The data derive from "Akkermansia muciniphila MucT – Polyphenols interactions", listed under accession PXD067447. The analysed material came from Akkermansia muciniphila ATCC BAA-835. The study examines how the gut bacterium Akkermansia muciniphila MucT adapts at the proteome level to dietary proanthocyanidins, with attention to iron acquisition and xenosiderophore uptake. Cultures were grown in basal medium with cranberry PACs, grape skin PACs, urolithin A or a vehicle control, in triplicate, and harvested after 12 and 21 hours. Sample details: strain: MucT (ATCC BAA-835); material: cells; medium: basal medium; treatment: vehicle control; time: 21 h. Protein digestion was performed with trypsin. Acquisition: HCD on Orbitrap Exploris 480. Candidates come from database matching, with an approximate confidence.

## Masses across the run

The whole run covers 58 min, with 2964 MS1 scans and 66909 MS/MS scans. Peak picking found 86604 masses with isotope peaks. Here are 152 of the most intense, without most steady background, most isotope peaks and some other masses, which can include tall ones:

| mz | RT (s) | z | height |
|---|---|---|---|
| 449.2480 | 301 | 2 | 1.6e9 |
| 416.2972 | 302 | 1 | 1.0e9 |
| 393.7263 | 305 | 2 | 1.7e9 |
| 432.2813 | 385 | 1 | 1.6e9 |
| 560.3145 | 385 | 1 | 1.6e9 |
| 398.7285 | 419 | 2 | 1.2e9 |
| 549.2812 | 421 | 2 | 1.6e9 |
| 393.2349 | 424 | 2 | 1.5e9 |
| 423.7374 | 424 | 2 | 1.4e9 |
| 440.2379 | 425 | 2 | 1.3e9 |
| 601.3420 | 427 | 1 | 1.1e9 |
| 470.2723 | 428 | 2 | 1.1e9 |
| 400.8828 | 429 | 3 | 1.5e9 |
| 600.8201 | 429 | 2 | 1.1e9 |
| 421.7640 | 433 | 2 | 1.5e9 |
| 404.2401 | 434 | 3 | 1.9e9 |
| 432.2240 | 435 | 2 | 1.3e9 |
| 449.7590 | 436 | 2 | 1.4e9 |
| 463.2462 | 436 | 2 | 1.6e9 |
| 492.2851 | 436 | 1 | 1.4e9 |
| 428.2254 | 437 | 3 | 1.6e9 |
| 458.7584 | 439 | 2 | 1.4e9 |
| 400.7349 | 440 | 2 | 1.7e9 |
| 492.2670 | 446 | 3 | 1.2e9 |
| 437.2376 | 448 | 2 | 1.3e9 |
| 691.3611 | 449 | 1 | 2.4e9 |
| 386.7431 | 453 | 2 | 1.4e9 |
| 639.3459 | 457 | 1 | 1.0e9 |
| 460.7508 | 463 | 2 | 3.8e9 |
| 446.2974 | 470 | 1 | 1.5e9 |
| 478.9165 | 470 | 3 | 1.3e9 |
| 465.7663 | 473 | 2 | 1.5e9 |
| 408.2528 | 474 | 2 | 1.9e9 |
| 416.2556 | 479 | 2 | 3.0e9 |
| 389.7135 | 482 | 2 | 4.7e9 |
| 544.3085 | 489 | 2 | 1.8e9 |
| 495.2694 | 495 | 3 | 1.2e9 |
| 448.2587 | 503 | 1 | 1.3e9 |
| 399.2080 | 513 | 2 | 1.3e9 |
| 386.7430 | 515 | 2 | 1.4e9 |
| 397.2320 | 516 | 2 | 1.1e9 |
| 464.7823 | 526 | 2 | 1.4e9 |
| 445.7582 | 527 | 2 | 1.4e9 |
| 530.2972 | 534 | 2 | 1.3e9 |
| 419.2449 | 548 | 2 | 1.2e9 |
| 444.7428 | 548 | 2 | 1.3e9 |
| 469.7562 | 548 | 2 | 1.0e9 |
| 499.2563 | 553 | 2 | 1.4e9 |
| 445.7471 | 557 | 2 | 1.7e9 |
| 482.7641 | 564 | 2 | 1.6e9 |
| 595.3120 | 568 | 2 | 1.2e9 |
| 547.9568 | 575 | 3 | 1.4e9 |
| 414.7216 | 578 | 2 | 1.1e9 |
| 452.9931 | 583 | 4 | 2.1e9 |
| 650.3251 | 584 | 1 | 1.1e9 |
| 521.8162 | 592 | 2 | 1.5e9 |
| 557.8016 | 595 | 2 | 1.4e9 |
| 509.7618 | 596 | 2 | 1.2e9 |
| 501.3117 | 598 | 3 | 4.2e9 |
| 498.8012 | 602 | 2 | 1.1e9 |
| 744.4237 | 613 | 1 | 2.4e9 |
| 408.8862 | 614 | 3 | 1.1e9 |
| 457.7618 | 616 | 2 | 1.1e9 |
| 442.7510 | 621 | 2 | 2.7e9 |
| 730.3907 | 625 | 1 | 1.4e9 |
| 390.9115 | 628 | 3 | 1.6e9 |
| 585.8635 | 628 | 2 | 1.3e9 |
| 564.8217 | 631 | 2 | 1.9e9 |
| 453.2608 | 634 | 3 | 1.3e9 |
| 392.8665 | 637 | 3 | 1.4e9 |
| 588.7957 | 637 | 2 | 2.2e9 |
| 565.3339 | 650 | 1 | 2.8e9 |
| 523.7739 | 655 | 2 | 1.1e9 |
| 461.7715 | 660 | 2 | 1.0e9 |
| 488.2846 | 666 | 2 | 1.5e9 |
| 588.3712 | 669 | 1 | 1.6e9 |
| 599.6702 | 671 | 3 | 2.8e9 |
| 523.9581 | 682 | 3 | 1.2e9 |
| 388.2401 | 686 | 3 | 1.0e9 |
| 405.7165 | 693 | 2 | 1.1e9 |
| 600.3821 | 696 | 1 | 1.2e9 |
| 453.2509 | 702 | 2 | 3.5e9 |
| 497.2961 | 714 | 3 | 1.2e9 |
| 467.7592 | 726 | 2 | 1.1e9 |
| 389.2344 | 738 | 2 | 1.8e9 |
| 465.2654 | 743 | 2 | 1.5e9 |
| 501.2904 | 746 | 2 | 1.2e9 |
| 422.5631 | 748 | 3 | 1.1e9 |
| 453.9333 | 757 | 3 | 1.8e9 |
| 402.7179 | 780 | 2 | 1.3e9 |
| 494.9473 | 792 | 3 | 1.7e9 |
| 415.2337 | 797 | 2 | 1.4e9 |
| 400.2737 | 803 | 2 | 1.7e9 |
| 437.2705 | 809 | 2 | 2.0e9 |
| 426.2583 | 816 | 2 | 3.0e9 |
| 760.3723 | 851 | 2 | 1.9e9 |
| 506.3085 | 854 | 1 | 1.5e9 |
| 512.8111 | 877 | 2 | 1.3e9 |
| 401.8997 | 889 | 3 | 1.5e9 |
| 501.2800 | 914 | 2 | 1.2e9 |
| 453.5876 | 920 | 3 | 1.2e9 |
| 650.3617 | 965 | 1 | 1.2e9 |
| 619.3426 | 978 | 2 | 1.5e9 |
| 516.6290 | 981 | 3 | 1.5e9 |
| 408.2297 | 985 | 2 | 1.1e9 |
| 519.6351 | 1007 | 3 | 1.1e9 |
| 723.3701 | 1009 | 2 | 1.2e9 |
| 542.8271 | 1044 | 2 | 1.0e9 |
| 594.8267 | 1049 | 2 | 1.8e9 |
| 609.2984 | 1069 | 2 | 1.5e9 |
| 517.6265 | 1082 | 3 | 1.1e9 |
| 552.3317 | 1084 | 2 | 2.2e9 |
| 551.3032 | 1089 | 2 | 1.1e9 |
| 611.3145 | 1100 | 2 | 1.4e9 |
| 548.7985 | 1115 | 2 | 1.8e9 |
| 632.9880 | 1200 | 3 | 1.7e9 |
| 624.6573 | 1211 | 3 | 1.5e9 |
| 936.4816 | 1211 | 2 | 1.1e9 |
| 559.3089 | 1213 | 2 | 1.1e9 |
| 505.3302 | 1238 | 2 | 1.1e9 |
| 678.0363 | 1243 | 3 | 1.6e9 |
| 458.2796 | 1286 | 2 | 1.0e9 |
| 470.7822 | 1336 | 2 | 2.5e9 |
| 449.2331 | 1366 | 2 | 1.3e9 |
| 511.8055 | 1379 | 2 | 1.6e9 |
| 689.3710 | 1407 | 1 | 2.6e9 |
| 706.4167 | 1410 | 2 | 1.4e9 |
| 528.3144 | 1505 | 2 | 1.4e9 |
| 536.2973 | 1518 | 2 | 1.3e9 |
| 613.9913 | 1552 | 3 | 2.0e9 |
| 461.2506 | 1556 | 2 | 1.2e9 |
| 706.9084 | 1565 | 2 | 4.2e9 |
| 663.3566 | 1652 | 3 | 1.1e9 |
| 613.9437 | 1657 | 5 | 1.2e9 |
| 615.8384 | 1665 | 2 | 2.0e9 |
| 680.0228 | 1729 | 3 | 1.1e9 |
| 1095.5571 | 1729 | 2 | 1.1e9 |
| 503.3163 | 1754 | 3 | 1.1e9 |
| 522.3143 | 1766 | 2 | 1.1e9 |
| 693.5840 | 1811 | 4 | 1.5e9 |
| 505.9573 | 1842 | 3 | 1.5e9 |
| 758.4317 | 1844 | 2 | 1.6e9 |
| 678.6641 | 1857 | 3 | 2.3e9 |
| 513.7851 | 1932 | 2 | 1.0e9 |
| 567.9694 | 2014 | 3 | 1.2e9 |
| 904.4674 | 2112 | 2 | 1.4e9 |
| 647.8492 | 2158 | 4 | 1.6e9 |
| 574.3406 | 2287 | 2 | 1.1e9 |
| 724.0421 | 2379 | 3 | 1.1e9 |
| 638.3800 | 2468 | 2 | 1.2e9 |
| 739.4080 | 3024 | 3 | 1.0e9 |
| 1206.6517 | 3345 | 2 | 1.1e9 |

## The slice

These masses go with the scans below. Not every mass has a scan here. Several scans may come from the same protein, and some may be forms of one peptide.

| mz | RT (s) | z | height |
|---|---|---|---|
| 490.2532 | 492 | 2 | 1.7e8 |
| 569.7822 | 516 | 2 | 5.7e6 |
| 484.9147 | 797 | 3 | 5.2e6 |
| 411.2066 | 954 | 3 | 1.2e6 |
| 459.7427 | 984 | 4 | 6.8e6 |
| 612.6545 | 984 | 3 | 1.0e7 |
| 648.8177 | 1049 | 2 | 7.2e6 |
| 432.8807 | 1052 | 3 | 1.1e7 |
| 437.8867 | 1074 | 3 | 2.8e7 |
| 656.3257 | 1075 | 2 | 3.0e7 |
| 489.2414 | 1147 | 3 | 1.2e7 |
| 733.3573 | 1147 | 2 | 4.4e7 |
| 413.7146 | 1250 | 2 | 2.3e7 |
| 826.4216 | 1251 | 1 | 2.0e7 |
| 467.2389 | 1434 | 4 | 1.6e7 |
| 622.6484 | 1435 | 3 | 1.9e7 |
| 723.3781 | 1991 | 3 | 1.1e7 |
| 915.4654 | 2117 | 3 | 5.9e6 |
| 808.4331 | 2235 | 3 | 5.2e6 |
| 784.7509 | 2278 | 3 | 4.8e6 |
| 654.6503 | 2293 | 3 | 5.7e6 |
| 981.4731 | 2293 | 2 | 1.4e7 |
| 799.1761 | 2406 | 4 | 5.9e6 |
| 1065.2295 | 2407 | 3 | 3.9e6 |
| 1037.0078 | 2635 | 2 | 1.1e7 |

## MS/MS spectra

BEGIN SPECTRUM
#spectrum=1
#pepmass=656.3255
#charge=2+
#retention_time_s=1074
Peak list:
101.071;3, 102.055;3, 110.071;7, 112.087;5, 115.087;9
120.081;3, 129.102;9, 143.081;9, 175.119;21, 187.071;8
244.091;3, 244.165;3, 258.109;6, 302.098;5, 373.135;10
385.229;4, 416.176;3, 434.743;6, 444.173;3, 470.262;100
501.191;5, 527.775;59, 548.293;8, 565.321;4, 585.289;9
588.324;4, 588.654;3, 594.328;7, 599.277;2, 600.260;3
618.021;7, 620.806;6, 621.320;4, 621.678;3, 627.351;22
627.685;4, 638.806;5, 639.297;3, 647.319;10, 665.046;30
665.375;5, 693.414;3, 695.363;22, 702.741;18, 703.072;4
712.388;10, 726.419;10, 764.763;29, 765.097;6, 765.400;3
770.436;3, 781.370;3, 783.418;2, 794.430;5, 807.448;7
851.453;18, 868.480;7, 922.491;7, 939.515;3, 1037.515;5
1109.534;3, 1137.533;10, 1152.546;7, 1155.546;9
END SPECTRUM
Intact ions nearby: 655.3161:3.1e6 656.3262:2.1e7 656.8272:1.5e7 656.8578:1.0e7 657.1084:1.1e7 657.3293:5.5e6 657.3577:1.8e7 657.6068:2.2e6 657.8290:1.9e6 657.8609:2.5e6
Top hit: AADDAGVFYARR, confident
Source protein: beta-N-acetylhexosaminidase (Amuc_1924, B2UNM1)
Peak annotations: 112.087 -> imm(R-NH3), 115.087 -> a2, 120.081 -> imm(F), 143.081 -> b2, 175.119 -> y1, 187.071 -> int. AD, 244.091 -> int. DAG, 258.109 -> b3, 302.098 -> int. ADD, 373.135 -> b4, 385.229 -> y3-NH3, 416.176 -> a5, 434.743 -> y7++, 444.173 -> b5, 470.262 -> y8++, 501.191 -> b6, 527.775 -> y9++, 548.293 -> y4-NH3, 565.321 -> y4, 585.289 -> y10++, 600.260 -> b7, 620.806 -> y11++, 647.319 -> precursor-H2O++, 695.363 -> y5-NH3, 712.388 -> y5, 794.430 -> y6-NH3, 851.453 -> y7-NH3, 868.480 -> y7, 922.491 -> y8-NH3, 939.515 -> y8, 1037.515 -> y9-NH3, 1109.534 -> a11, 1137.533 -> b11, 1152.546 -> y10-NH3

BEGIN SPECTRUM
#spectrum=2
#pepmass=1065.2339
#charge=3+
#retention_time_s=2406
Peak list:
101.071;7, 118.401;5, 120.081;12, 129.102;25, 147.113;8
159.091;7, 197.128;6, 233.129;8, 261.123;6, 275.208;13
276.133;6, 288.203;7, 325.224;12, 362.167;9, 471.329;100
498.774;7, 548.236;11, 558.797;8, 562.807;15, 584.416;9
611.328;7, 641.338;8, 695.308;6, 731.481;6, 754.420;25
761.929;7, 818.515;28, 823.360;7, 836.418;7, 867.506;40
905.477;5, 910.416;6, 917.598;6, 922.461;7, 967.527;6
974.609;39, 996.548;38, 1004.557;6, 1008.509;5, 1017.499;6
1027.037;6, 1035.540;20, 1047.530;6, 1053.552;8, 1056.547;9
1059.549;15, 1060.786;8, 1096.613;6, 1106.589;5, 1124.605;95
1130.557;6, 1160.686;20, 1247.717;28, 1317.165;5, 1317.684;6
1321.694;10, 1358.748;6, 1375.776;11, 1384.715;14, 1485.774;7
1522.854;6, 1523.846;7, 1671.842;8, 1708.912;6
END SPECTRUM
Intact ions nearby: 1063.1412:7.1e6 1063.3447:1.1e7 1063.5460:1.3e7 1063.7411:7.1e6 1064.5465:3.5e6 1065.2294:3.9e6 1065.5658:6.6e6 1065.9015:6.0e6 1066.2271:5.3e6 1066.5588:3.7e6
Top hit: AGENRILIEQPYTGEFQSWGVSFIPVKK, confident
Source protein: beta-N-acetylhexosaminidase (Amuc_1924, B2UNM1)
Peak annotations: 101.071 -> a2, 120.081 -> imm(F), 129.102 -> y1-H2O, 147.113 -> y1, 159.091 -> imm(W), 197.128 -> int. PV, 233.129 -> int. PY-CO, 261.123 -> int. PY, 275.208 -> y2, 276.133 -> int. FQ, 325.224 -> int. PVK, 471.329 -> y4, 498.774 -> b9++, 548.236 -> int. PYTGE, 562.807 -> b10++, 584.416 -> y5, 611.328 -> b11++, 641.338 -> b6, 695.308 -> int. PYTGEF, 731.481 -> y6, 754.420 -> b7, 761.929 -> y13++, 818.515 -> y7, 836.418 -> b15++, 867.506 -> b8, 905.477 -> y16++, 974.609 -> y9, 996.548 -> b9, 1008.509 -> b18-H2O++, 1017.499 -> b18++, 1027.037 -> y18-NH3++, 1035.540 -> y18++, 1059.549 -> precursor-NH3+++, 1096.613 -> a10, 1106.589 -> b10-H2O, 1124.605 -> b10, 1160.686 -> y10, 1247.717 -> y11, 1358.748 -> y12-NH3, 1375.776 -> y12, 1384.715 -> b12, 1485.774 -> b13, 1522.854 -> y13, 1523.846 -> y13 isotope, 1671.842 -> b15, 1708.912 -> y15

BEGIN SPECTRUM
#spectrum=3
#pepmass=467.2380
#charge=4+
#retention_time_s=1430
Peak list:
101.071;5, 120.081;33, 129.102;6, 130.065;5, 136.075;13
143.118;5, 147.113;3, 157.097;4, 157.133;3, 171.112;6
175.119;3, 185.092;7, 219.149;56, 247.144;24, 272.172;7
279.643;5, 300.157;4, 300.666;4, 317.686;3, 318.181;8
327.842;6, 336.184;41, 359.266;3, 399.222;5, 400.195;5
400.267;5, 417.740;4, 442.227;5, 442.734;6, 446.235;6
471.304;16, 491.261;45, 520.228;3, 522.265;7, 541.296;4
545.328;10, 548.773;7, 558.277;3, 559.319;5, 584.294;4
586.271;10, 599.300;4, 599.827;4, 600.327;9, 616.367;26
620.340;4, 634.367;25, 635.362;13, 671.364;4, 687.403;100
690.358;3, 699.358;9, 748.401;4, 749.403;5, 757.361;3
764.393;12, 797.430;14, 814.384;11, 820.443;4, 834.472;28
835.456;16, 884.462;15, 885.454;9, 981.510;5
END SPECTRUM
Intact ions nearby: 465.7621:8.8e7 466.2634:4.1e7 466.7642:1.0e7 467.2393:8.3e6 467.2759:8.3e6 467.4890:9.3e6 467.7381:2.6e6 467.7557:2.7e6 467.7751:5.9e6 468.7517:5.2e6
Top hit: AGDRWIADPSYYAKPR, confident
Source protein: beta-N-acetylhexosaminidase (Amuc_1924, B2UNM1)
Peak annotations: 101.071 -> a2, 136.075 -> imm(Y), 175.119 -> y1, 272.172 -> y2, 300.157 -> int. IAD, 317.686 -> y5++, 327.842 -> y8+++, 399.222 -> y6++, 400.195 -> b4, 400.267 -> y3, 442.734 -> y7++, 471.304 -> y4, 491.261 -> y8++, 548.773 -> y9++, 558.277 -> a5, 584.294 -> y10++, 586.271 -> b5, 634.367 -> y5, 671.364 -> a6, 699.358 -> b6, 797.430 -> y6, 884.462 -> y7, 981.510 -> y8

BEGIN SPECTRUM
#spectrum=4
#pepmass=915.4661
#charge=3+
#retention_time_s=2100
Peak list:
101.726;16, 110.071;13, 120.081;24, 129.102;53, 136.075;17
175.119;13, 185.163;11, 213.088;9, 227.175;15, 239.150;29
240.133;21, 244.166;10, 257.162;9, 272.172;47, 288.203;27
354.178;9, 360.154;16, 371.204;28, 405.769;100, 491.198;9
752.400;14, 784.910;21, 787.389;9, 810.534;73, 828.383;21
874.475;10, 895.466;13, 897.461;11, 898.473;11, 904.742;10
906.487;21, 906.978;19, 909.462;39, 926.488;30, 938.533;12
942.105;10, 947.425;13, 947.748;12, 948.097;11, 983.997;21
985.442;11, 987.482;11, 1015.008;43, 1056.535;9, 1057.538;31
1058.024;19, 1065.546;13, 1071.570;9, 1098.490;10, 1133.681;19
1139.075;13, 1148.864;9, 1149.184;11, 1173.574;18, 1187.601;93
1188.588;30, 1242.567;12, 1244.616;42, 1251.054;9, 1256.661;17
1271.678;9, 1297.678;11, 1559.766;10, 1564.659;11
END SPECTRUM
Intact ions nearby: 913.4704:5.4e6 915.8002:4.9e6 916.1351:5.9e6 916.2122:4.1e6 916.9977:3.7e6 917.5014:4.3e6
Top hit: QKNPYFDSTAGYVNSFDPGILVRR, probable
Source protein: beta-N-acetylhexosaminidase (Amuc_1924, B2UNM1)
Peak annotations: 120.081 -> b2-H2O++, 136.075 -> imm(Y), 175.119 -> y1, 213.088 -> int. DP, 227.175 -> int. IL, 239.150 -> b2-H2O, 240.133 -> b2-NH3, 257.162 -> b2, 354.178 -> b3-NH3, 360.154 -> int. FDP, 371.204 -> b3, 405.769 -> y7++, 810.534 -> y7, 909.462 -> precursor-H2O+++, 926.488 -> y17++, 983.997 -> y18++, 1057.538 -> y19++, 1139.075 -> y20++, 1187.601 -> y21++, 1244.616 -> y22++, 1256.661 -> y11-NH3

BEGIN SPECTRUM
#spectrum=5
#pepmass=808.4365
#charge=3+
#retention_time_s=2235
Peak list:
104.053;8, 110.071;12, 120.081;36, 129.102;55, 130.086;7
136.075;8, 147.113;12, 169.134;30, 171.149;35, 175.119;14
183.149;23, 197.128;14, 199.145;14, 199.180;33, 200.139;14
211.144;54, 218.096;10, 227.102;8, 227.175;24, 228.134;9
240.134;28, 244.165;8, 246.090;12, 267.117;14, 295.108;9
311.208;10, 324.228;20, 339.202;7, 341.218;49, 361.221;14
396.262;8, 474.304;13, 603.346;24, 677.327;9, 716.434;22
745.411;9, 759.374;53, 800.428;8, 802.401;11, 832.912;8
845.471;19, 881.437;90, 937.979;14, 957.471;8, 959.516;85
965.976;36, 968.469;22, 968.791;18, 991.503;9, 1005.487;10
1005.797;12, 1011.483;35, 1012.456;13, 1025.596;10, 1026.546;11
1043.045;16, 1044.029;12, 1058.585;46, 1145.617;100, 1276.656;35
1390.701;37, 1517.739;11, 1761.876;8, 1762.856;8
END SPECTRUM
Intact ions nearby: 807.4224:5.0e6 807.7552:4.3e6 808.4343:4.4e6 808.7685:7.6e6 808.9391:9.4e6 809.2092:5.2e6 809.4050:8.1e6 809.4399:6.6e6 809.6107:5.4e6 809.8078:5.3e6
Top hit: AAPVPLIPFPSQVDWKTGTC[+71.0371]PK, unlikely
Source protein: beta-N-acetylhexosaminidase (Amuc_1924, B2UNM1), if the peptide is right
Peak annotations: 120.081 -> imm(F), 129.102 -> y1-H2O, 130.086 -> y1-NH3, 147.113 -> y1, 240.134 -> b3, 244.165 -> y2, 311.208 -> a4, 324.228 -> int. PLI, 339.202 -> b4, 677.327 -> y6, 759.374 -> y13++, 832.912 -> y14++, 881.437 -> y15++, 937.979 -> y16++, 991.503 -> y8, 1043.045 -> y18++, 1517.739 -> y13, 1761.876 -> y15

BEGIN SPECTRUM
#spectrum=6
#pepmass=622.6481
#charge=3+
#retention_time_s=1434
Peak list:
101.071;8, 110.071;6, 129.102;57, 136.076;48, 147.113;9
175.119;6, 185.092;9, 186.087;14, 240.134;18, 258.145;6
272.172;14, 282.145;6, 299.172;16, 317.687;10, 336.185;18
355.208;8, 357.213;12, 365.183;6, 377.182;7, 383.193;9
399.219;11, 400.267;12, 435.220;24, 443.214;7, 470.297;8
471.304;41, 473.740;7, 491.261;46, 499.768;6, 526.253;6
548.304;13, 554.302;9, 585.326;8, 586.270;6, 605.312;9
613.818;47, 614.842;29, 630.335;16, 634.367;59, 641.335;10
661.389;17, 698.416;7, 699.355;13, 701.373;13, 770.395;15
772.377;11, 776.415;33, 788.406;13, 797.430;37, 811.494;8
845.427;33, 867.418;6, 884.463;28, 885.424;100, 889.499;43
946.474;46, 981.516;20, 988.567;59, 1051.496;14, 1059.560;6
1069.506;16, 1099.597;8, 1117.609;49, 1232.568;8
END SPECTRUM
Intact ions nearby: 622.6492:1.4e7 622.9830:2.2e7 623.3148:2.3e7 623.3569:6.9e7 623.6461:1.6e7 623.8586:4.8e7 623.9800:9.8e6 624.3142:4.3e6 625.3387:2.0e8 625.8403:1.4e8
Same neutral mass as scan 3, at another charge and at about the same time. Recurring here: that scan's y4, y5, y5++, y6, y6++, y7, y8 and y8++.
Top hit: AGDRWIADPSYYAKPR, confident
Source protein: beta-N-acetylhexosaminidase (Amuc_1924, B2UNM1)
Peak annotations: 101.071 -> a2, 136.076 -> imm(Y), 175.119 -> y1, 185.092 -> int. PS, 272.172 -> y2, 317.687 -> y5++, 399.219 -> y6++, 400.267 -> y3, 443.214 -> b8++, 471.304 -> y4, 491.261 -> y8++, 526.253 -> b10-H2O++, 586.270 -> b5, 634.367 -> y5, 699.355 -> b6, 770.395 -> b7, 797.430 -> y6, 867.418 -> b8-H2O, 884.463 -> y7, 885.424 -> b8, 981.516 -> y8, 1051.496 -> b10-H2O, 1069.506 -> b10, 1232.568 -> b11
Probably co-isolated: KEVLDLIGGSSK/2 at m/z 623.36, with 147.113 -> y1, 258.145 -> b2, 357.213 -> b3, 435.220 -> y5, 470.297 -> b4, 548.304 -> y6, 585.326 -> b5, 661.389 -> y7, 776.415 -> y8, 811.494 -> b7, 889.499 -> y9, 988.567 -> y10, 1099.597 -> b11, 1117.609 -> y11

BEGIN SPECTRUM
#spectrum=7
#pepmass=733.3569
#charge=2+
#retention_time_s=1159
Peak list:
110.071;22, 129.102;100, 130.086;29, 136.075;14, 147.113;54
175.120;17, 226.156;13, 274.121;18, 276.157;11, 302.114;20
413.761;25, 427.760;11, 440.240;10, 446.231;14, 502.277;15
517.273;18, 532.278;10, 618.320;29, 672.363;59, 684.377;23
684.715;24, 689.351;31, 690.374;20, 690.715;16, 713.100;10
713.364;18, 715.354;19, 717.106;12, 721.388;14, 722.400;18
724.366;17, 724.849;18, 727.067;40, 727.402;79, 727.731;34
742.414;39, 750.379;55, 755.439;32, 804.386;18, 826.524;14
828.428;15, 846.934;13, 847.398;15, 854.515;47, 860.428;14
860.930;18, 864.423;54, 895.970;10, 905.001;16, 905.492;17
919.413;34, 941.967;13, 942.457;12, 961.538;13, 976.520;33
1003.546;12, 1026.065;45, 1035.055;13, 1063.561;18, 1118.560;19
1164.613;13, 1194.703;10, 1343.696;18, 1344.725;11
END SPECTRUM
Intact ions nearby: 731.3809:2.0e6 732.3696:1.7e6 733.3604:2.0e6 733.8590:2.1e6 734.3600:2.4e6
Top hit: DWTSPHPLQQEK, confident
Source protein: beta-N-acetylhexosaminidase (Amuc_1924, B2UNM1)
Peak annotations: 110.071 -> imm(H), 129.102 -> y1-H2O, 130.086 -> y1-NH3, 147.113 -> y1, 274.121 -> a2, 276.157 -> y2, 302.114 -> b2, 440.240 -> y7++, 532.278 -> y4, 724.366 -> precursor-H2O++, 724.849 -> precursor-NH3++, 742.414 -> y6, 976.520 -> y8, 1063.561 -> y9, 1164.613 -> y10

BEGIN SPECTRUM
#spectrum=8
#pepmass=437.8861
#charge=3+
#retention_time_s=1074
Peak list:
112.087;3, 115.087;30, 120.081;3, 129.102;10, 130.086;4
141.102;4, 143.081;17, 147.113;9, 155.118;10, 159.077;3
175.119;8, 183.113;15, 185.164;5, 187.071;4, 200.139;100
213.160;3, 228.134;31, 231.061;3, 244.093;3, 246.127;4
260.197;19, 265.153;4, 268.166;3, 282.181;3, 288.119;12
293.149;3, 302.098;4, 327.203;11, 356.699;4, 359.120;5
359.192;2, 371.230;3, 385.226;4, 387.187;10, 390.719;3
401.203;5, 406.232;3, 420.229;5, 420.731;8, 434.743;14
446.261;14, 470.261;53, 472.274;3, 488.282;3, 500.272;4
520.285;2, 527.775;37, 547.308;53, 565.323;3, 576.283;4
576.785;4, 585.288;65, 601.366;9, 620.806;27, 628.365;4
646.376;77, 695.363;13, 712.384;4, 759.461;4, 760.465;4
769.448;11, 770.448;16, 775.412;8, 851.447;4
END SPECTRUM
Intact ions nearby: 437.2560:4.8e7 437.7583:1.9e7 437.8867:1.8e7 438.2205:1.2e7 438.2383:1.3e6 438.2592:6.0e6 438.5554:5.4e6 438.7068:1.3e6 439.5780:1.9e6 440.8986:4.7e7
Same neutral mass as scan 1, at another charge and at about the same time. Shared peaks include scan 1's y1, y4, y5, y7++, y8++, y9++, y10++ and y11++.
Top hit: AADDAGVFYARR, confident
Source protein: beta-N-acetylhexosaminidase (Amuc_1924, B2UNM1)
Peak annotations: 112.087 -> imm(R-NH3), 115.087 -> a2, 120.081 -> imm(F), 143.081 -> b2, 175.119 -> y1, 244.093 -> int. DAG, 302.098 -> int. ADD, 356.699 -> y5++, 359.120 -> int. DDAG, 385.226 -> y3-NH3, 406.232 -> y6++, 434.743 -> y7++, 470.261 -> y8++, 527.775 -> y9++, 565.323 -> y4, 576.283 -> y10-H2O++, 576.785 -> y10-H2O++ isotope, 585.288 -> y10++, 620.806 -> y11++, 695.363 -> y5-NH3, 712.384 -> y5, 851.447 -> y7-NH3
Probably co-isolated: NLVTGEIK/2 at m/z 437.26, with 147.113 -> y1, 228.134 -> b2, 260.197 -> y2, 327.203 -> b3, 446.261 -> y4, 547.308 -> y5, 646.376 -> y6, 759.461 -> y7

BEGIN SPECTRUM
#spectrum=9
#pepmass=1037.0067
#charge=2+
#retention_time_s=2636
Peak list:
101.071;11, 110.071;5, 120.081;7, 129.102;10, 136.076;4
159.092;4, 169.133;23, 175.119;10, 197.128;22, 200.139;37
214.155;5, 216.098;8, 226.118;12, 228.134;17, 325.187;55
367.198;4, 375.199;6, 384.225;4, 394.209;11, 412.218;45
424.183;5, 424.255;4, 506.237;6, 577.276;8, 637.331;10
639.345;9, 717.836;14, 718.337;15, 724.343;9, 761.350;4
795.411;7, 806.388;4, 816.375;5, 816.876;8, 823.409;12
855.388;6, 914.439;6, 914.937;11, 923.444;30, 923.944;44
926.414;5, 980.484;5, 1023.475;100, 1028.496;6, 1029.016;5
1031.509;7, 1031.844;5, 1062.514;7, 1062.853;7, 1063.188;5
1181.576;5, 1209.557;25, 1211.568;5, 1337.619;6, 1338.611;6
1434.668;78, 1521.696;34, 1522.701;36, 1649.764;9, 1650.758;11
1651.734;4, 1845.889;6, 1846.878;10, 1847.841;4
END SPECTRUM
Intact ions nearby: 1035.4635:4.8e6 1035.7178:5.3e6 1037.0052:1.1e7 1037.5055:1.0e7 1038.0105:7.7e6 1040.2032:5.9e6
Top hit: NIPVQSPQWPAMFAMAER, confident
Source protein: beta-N-acetylhexosaminidase (Amuc_1924, B2UNM1)
Peak annotations: 101.071 -> imm(Q), 120.081 -> imm(F), 159.092 -> imm(W), 169.133 -> int. PV-CO, 175.119 -> y1, 197.128 -> int. PV, 200.139 -> a2, 216.098 -> int. QS, 226.118 -> int. PQ, 228.134 -> b2, 325.187 -> b3, 375.199 -> y3, 412.218 -> int. PVQS, 424.255 -> b4, 506.237 -> y4, 577.276 -> y5, 637.331 -> int. PVQSPQ, 639.345 -> b6, 717.836 -> y12++, 718.337 -> y12++ isotope, 724.343 -> y6, 761.350 -> y13++, 816.375 -> y14-H2O++, 816.876 -> y14-NH3++, 855.388 -> y7, 914.439 -> y16-H2O++, 914.937 -> y16-NH3++, 923.444 -> y16++, 923.944 -> y16++ isotope, 926.414 -> y8, 1023.475 -> y9, 1028.496 -> precursor-NH3++, 1209.557 -> y10, 1337.619 -> y11, 1338.611 -> y11 isotope, 1434.668 -> y12, 1521.696 -> y13, 1522.701 -> y13 isotope, 1649.764 -> y14, 1650.758 -> y14 isotope, 1845.889 -> y16, 1846.878 -> y16 isotope

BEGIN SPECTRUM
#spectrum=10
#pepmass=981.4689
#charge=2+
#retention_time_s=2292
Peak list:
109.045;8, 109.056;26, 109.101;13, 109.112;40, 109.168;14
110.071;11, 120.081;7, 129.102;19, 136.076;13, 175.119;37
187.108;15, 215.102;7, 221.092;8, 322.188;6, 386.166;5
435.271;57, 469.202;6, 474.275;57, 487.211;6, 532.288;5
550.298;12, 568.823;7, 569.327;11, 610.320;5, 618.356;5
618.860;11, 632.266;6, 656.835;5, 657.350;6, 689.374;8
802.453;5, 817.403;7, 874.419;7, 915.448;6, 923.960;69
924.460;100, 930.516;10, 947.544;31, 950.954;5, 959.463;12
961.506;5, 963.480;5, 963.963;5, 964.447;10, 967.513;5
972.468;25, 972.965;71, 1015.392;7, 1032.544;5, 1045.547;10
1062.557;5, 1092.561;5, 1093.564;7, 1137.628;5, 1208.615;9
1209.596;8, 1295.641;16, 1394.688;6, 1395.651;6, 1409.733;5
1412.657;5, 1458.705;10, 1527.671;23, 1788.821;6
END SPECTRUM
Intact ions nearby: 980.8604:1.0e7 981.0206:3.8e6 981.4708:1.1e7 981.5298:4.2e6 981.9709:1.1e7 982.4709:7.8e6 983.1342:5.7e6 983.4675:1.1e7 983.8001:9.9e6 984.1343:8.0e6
Top hit: DVNGTYSYDQIRDLFR, confident
Source protein: beta-N-acetylhexosaminidase (Amuc_1924, B2UNM1)
Peak annotations: 120.081 -> imm(F), 136.076 -> imm(Y), 175.119 -> y1, 187.108 -> a2, 215.102 -> b2, 322.188 -> y2, 386.166 -> b4, 435.271 -> y3, 469.202 -> b5-H2O, 487.211 -> b5, 532.288 -> y4-H2O, 550.298 -> y4, 632.266 -> b6-H2O, 656.835 -> y10++, 689.374 -> y5-NH3, 802.453 -> y6-NH3, 817.403 -> y13++, 874.419 -> y14++, 915.448 -> y15-NH3++, 923.960 -> y15++, 924.460 -> y15++ isotope, 930.516 -> y7-NH3, 947.544 -> y7, 972.468 -> precursor-H2O++, 972.965 -> precursor-NH3++, 1015.392 -> b9, 1045.547 -> y8-NH3, 1062.557 -> y8, 1208.615 -> y9-NH3, 1295.641 -> y10-NH3, 1412.657 -> b12, 1458.705 -> y11-NH3, 1527.671 -> b13

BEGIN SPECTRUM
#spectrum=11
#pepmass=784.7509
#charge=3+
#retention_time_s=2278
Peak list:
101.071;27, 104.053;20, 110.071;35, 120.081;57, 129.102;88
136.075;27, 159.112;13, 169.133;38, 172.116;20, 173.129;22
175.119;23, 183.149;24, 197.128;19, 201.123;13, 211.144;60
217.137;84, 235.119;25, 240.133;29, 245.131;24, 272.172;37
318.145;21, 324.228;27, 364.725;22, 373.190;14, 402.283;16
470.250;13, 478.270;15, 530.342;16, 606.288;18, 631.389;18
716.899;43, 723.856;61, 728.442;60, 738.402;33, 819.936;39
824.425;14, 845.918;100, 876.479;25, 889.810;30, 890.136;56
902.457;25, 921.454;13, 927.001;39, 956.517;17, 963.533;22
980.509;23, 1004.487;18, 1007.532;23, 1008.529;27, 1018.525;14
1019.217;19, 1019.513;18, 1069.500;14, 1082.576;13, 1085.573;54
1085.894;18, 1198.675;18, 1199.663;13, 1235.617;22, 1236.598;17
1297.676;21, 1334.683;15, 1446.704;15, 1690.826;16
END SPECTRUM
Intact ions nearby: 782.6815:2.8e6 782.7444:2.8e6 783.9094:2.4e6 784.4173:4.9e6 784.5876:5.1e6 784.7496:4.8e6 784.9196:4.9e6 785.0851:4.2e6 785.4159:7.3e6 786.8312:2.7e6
Top hit: AAPVPLIPFPSQVDWKTGTCPK, probable
Source protein: beta-N-acetylhexosaminidase (Amuc_1924, B2UNM1)
Peak annotations: 101.071 -> imm(Q), 120.081 -> imm(F), 129.102 -> y1-H2O, 240.133 -> b3, 606.288 -> y6, 723.856 -> y13++, 845.918 -> y15++, 902.457 -> y16++, 1007.532 -> y18++, 1446.704 -> y13, 1690.826 -> y15

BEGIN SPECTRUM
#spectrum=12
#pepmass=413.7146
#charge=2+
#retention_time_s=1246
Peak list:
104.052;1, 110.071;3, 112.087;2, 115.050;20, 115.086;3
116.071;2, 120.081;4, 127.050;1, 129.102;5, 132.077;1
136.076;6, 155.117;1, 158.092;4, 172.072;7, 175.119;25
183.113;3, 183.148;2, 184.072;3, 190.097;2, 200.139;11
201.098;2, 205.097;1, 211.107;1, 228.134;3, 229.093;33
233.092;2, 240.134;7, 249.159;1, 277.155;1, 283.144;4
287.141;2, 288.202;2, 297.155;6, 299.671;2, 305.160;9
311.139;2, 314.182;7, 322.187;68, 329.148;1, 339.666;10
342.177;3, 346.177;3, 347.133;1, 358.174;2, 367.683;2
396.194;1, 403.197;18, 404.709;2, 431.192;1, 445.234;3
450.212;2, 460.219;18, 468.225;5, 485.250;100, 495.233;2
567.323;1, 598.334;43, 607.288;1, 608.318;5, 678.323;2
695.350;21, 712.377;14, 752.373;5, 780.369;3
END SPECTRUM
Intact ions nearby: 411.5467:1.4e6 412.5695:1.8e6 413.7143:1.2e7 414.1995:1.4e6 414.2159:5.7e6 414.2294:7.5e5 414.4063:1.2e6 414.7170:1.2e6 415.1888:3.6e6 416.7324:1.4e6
Top hit: GGNLYFR, confident
Source protein: beta-N-acetylhexosaminidase (Amuc_1924, B2UNM1)
Peak annotations: 112.087 -> imm(R-NH3), 115.050 -> b2, 120.081 -> imm(F), 136.076 -> imm(Y), 158.092 -> y1-NH3, 172.072 -> int. GN, 175.119 -> y1, 200.139 -> int. NL-CO, 201.098 -> a3, 228.134 -> int. NL, 229.093 -> b3, 249.159 -> int. LY-CO, 277.155 -> int. LY, 283.144 -> int. YF-CO, 299.671 -> y4++, 305.160 -> y2-NH3, 311.139 -> int. YF, 314.182 -> a4, 322.187 -> y2, 342.177 -> b4, 404.709 -> precursor-H2O++, 468.225 -> y3-NH3, 485.250 -> y3, 598.334 -> y4, 695.350 -> y5-NH3, 712.377 -> y5, 752.373 -> y6-NH3

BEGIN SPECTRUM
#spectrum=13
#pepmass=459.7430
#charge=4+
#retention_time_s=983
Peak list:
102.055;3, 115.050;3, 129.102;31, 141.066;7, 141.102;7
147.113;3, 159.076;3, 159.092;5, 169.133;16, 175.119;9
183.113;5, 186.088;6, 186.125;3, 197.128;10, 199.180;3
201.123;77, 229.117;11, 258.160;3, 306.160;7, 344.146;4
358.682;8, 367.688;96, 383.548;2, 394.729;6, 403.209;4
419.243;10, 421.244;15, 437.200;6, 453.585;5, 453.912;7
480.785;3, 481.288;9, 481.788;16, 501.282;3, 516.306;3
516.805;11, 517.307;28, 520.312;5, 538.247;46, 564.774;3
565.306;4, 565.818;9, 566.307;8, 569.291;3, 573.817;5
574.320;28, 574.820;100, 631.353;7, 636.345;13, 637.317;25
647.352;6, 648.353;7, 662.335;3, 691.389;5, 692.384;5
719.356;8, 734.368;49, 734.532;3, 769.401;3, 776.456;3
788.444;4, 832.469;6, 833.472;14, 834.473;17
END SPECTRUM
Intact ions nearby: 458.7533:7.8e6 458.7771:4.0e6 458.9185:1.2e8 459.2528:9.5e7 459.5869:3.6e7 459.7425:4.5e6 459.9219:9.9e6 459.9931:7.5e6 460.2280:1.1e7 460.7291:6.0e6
Top hit: IWVNGKEMKNPQTYK, probable
Source protein: beta-N-acetylhexosaminidase (Amuc_1924, B2UNM1)
Peak annotations: 102.055 -> imm(E), 129.102 -> y1-H2O, 147.113 -> y1, 159.092 -> imm(W), 636.345 -> y5, 662.335 -> y11++, 719.356 -> y12++
Probably co-isolated: GGAPVTMMR/2 at m/z 460.23, with 115.050 -> b2, 175.119 -> y1, 186.088 -> b3, 306.160 -> y2, 437.200 -> y3, 538.247 -> y4, 637.317 -> y5, 734.368 -> y6

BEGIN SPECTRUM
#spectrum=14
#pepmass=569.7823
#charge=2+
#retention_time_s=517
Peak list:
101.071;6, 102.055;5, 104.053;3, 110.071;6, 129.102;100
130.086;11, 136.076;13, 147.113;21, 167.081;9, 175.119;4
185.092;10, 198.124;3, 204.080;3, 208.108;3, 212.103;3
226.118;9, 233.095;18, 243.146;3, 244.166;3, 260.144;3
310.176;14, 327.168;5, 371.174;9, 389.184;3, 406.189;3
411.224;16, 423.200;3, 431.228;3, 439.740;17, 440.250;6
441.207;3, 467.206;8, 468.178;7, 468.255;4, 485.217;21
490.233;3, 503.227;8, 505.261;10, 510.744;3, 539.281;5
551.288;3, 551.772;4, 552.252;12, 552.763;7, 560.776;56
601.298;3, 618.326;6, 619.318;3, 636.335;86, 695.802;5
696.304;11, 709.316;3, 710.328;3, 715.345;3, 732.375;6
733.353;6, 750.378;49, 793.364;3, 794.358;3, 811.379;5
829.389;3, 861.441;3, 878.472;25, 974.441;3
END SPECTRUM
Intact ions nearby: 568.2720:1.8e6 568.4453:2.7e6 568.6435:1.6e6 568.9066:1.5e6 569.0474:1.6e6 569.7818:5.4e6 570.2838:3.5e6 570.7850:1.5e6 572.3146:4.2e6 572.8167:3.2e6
Top hit: EMKNPQTYK, confident
Source protein: beta-N-acetylhexosaminidase (Amuc_1924, B2UNM1)
Peak annotations: 101.071 -> imm(Q), 102.055 -> a1, 104.053 -> imm(M), 129.102 -> y1-H2O, 130.086 -> y1-NH3, 136.076 -> imm(Y), 147.113 -> y1, 198.124 -> int. PQ-CO, 212.103 -> int. NP, 226.118 -> int. PQ, 233.095 -> a2, 243.146 -> int. KN, 260.144 -> int. MK, 310.176 -> y2, 327.168 -> int. PQT, 371.174 -> b3-H2O, 389.184 -> b3, 406.189 -> b7-H2O++, 411.224 -> y3, 431.228 -> y7-NH3++, 439.740 -> y7++, 441.207 -> int. NPQT, 468.255 -> int. KNPQ, 485.217 -> b4-H2O, 490.233 -> int. PQTY, 503.227 -> b4, 505.261 -> y8++, 539.281 -> y4, 560.776 -> precursor-H2O++, 618.326 -> y5-H2O, 636.335 -> y5, 710.328 -> b6-H2O, 733.353 -> y6-NH3, 750.378 -> y6, 811.379 -> b7-H2O, 829.389 -> b7, 861.441 -> y7-NH3, 878.472 -> y7, 974.441 -> b8-H2O

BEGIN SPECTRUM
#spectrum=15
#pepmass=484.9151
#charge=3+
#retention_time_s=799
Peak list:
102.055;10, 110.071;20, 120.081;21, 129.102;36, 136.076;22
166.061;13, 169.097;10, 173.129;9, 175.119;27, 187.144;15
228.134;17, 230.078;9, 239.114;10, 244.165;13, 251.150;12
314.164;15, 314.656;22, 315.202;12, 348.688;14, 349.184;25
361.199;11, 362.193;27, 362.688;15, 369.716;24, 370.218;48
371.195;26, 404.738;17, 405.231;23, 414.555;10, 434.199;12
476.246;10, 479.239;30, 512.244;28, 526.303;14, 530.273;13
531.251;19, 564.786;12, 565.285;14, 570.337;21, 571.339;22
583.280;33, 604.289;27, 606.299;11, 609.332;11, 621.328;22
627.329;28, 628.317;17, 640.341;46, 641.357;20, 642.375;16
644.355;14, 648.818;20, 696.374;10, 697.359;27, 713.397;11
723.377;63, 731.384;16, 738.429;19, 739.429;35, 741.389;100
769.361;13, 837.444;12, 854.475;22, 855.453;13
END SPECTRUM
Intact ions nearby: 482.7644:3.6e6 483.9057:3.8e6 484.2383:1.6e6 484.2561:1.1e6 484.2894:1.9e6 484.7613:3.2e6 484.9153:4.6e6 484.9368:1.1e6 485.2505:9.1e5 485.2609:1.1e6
Top hit: RNFFRQPCGTAR, probable
Source protein: beta-N-acetylhexosaminidase (Amuc_1924, B2UNM1)
Peak annotations: 120.081 -> imm(F), 175.119 -> y1, 361.199 -> b5++, 479.239 -> precursor-NH3+++, 565.285 -> b4, 583.280 -> y10-NH3++, 604.289 -> y6, 648.818 -> y11++

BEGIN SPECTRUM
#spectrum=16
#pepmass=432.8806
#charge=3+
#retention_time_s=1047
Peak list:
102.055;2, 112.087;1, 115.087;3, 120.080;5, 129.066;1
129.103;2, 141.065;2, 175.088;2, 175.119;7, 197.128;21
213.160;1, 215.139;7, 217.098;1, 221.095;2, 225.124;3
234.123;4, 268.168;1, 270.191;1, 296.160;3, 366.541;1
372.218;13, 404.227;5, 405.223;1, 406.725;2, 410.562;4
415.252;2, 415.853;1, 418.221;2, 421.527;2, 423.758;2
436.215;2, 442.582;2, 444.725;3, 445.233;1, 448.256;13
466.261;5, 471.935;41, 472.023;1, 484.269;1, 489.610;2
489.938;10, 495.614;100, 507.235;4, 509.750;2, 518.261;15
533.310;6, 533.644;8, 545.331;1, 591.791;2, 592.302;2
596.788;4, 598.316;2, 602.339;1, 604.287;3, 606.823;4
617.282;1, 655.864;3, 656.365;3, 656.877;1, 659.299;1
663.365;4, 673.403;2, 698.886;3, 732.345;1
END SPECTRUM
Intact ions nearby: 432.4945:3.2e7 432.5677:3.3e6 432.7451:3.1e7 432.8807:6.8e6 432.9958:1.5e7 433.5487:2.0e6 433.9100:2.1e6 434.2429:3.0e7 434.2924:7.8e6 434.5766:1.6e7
Top hit: NFFRQPCGTAR, probable
Source protein: beta-N-acetylhexosaminidase (Amuc_1924, B2UNM1)
Peak annotations: 112.087 -> imm(R-NH3), 120.080 -> imm(F), 175.119 -> y1, 234.123 -> a2, 404.227 -> y4, 436.215 -> y8-NH3++, 444.725 -> y8++, 507.235 -> y5, 509.750 -> y9-NH3++, 518.261 -> y9++, 591.791 -> y10++, 604.287 -> y6, 732.345 -> y7

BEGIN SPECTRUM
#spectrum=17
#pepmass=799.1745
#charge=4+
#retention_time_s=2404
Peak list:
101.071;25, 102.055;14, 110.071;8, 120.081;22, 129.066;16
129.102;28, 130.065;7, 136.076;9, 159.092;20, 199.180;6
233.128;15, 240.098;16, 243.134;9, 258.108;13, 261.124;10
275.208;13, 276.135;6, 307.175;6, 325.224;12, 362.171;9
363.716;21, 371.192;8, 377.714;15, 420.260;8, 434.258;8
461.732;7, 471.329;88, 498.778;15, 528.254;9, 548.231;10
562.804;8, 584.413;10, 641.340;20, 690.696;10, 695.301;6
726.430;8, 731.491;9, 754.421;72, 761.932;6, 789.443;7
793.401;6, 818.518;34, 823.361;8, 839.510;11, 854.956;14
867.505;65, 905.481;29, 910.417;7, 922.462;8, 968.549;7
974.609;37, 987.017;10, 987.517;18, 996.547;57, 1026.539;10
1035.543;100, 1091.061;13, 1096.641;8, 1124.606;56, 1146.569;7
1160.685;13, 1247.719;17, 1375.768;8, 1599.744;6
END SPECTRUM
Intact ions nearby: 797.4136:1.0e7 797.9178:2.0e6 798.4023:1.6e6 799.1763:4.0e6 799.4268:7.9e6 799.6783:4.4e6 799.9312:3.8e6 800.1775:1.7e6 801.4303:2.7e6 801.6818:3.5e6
The same neutral mass as scan 2, at another charge and at about the same time. The peaks in common include scan 2's y7, y9, y10, y11, y12, y13++, y16++ and y18++.
Top hit: AGENRILIEQPYTGEFQSWGVSFIPVKK, confident
Source protein: beta-N-acetylhexosaminidase (Amuc_1924, B2UNM1)
Peak annotations: 101.071 -> a2, 102.055 -> imm(E), 120.081 -> imm(F), 129.066 -> b2, 129.102 -> y1-H2O, 136.076 -> imm(Y), 159.092 -> imm(W), 233.128 -> int. PY-CO, 240.098 -> b3-H2O, 243.134 -> int. IE, 258.108 -> b3, 261.124 -> int. PY, 275.208 -> y2, 276.135 -> int. FQ, 325.224 -> int. PVK, 362.171 -> int. PYT, 371.192 -> int. IEQ, 377.714 -> b7++, 434.258 -> b8++, 471.329 -> y4, 498.778 -> b9++, 528.254 -> b5, 548.231 -> int. PYTGE, 562.804 -> b10++, 584.413 -> y5, 641.340 -> b6, 690.696 -> y18+++, 695.301 -> int. PYTGEF, 726.430 -> a7, 754.421 -> b7, 761.932 -> y13++, 818.518 -> y7, 839.510 -> a8, 854.956 -> y15++, 867.505 -> b8, 905.481 -> y16++, 968.549 -> a9, 974.609 -> y9, 987.017 -> y17++, 987.517 -> y17++ isotope, 996.547 -> b9, 1026.539 -> y18-H2O++, 1035.543 -> y18++, 1091.061 -> y19-NH3++, 1124.606 -> b10, 1160.685 -> y10, 1247.719 -> y11, 1375.768 -> y12

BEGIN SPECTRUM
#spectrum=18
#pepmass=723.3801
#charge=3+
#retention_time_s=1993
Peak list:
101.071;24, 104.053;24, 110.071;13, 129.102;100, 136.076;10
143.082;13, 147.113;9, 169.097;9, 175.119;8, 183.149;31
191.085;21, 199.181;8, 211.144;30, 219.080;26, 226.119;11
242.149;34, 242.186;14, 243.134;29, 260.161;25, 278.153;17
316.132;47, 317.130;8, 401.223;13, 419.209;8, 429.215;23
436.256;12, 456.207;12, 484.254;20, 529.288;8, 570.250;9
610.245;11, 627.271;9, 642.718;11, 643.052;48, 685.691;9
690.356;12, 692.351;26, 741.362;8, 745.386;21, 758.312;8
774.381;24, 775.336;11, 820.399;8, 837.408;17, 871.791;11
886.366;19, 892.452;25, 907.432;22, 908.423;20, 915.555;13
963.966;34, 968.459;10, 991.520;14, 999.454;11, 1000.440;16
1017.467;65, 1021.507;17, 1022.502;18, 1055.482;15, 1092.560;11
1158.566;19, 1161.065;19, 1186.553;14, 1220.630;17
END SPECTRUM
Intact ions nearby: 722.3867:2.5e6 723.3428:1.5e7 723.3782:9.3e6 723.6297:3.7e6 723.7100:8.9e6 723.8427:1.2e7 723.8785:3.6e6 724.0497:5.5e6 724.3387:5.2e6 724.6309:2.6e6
Top hit: LKINAFHWHLTDYPAWR, likely / LKLNAFHWHLTDYPAWR, unlikely
I/L variants: identical fragment masses.
Source protein: beta-N-acetylhexosaminidase (Amuc_1924, B2UNM1)
Peak annotations (first sequence): 110.071 -> imm(H), 136.076 -> imm(Y), 175.119 -> y1, 242.186 -> b2, 529.288 -> y4, 692.351 -> y5, 741.362 -> y11++, 907.432 -> y14++, 908.423 -> y7, 963.966 -> y15++, 1021.507 -> y8, 1022.502 -> y8 isotope, 1158.566 -> y9
Probably co-isolated: LLGATVFPIESGSR/2 at m/z 723.91, with 745.386 -> y7, 892.452 -> y8, 991.520 -> y9, 1092.560 -> y10, 1220.630 -> y12

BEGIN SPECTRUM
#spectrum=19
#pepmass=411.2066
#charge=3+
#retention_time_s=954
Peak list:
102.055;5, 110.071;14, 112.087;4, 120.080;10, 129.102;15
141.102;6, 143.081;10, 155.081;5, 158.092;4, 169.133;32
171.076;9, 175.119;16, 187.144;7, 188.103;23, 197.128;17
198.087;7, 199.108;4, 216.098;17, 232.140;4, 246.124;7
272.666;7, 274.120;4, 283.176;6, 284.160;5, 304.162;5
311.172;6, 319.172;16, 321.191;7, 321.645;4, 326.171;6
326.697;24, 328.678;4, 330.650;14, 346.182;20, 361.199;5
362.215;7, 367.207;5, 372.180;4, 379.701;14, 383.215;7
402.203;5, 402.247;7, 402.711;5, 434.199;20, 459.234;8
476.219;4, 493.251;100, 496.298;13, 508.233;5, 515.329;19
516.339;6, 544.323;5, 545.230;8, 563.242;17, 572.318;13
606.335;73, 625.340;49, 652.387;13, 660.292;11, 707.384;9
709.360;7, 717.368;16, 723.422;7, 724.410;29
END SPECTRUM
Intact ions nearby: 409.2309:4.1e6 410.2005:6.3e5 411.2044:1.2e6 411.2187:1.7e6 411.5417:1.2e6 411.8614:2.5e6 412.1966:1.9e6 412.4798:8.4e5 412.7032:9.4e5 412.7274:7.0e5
Top hit: SWKGIPEDGSR, likely / SWKGLPEDGSR, unlikely
I/L variants: identical fragment masses.
Source protein: beta-N-acetylhexosaminidase (Amuc_1924, B2UNM1)
Peak annotations (first sequence): 102.055 -> imm(E), 112.087 -> imm(R-NH3), 158.092 -> y1-NH3, 175.119 -> y1, 246.124 -> a2, 274.120 -> b2, 319.172 -> y3, 321.645 -> y6-H2O++, 330.650 -> y6++, 434.199 -> y4, 459.234 -> b4, 544.323 -> a5, 545.230 -> y5-H2O, 563.242 -> y5, 572.318 -> b5, 660.292 -> y6
Probably co-isolated: NTLFNGR/2 at m/z 411.22, with 216.098 -> b2, 232.140 -> y2, 346.182 -> y3, 493.251 -> y4, 606.335 -> y5, 707.384 -> y6

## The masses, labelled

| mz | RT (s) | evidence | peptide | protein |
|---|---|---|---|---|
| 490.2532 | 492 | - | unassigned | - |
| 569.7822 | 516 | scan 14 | EMKNPQTYK | beta-N-acetylhexosaminidase (B2UNM1) |
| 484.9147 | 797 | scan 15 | RNFFRQPCGTAR | beta-N-acetylhexosaminidase (B2UNM1) |
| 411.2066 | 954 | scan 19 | SWKGIPEDGSR (I or L uncertain) | beta-N-acetylhexosaminidase (B2UNM1) |
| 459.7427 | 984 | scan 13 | IWVNGKEMKNPQTYK | beta-N-acetylhexosaminidase (B2UNM1) |
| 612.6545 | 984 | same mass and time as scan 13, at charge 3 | IWVNGKEMKNPQTYK | beta-N-acetylhexosaminidase (B2UNM1) |
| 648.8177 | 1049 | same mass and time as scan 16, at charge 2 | NFFRQPCGTAR | beta-N-acetylhexosaminidase (B2UNM1) |
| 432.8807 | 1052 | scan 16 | NFFRQPCGTAR | beta-N-acetylhexosaminidase (B2UNM1) |
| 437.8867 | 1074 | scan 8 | AADDAGVFYARR | beta-N-acetylhexosaminidase (B2UNM1) |
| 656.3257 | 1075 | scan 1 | AADDAGVFYARR | beta-N-acetylhexosaminidase (B2UNM1) |
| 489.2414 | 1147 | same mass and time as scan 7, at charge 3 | DWTSPHPLQQEK | beta-N-acetylhexosaminidase (B2UNM1) |
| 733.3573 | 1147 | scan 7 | DWTSPHPLQQEK | beta-N-acetylhexosaminidase (B2UNM1) |
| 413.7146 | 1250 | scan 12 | GGNLYFR | beta-N-acetylhexosaminidase (B2UNM1) |
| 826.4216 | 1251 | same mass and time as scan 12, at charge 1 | GGNLYFR | beta-N-acetylhexosaminidase (B2UNM1) |
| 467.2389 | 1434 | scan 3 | AGDRWIADPSYYAKPR | beta-N-acetylhexosaminidase (B2UNM1) |
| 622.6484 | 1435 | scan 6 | AGDRWIADPSYYAKPR | beta-N-acetylhexosaminidase (B2UNM1) |
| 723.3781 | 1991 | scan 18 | LKINAFHWHLTDYPAWR (I or L uncertain) | beta-N-acetylhexosaminidase (B2UNM1) |
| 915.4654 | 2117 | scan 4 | QKNPYFDSTAGYVNSFDPGILVRR | beta-N-acetylhexosaminidase (B2UNM1) |
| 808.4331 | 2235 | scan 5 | AAPVPLIPFPSQVDWKTGTC[+71.0371]PK (only a guess) | beta-N-acetylhexosaminidase (B2UNM1), if the peptide is right |
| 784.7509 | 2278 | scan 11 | AAPVPLIPFPSQVDWKTGTCPK | beta-N-acetylhexosaminidase (B2UNM1) |
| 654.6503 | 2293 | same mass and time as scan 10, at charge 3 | DVNGTYSYDQIRDLFR | beta-N-acetylhexosaminidase (B2UNM1) |
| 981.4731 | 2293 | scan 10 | DVNGTYSYDQIRDLFR | beta-N-acetylhexosaminidase (B2UNM1) |
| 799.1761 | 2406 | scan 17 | AGENRILIEQPYTGEFQSWGVSFIPVKK | beta-N-acetylhexosaminidase (B2UNM1) |
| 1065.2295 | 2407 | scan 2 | AGENRILIEQPYTGEFQSWGVSFIPVKK | beta-N-acetylhexosaminidase (B2UNM1) |
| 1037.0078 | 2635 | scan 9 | NIPVQSPQWPAMFAMAER | beta-N-acetylhexosaminidase (B2UNM1) |

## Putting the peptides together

- Scans 1, 2, 3, 4, 6, 7, 8, 9, 10, 11, 12, 13, 14, 15, 16, 17, 18 and 19: 15 peptides of beta-N-acetylhexosaminidase (Amuc_1924, B2UNM1). These scans cover residues 24-57, 91-102, 153-169, 189-204, 326-360, 383-411, 487-493, 557-571 and 610-653 of its 664 residues. Scan 5 may belong here too.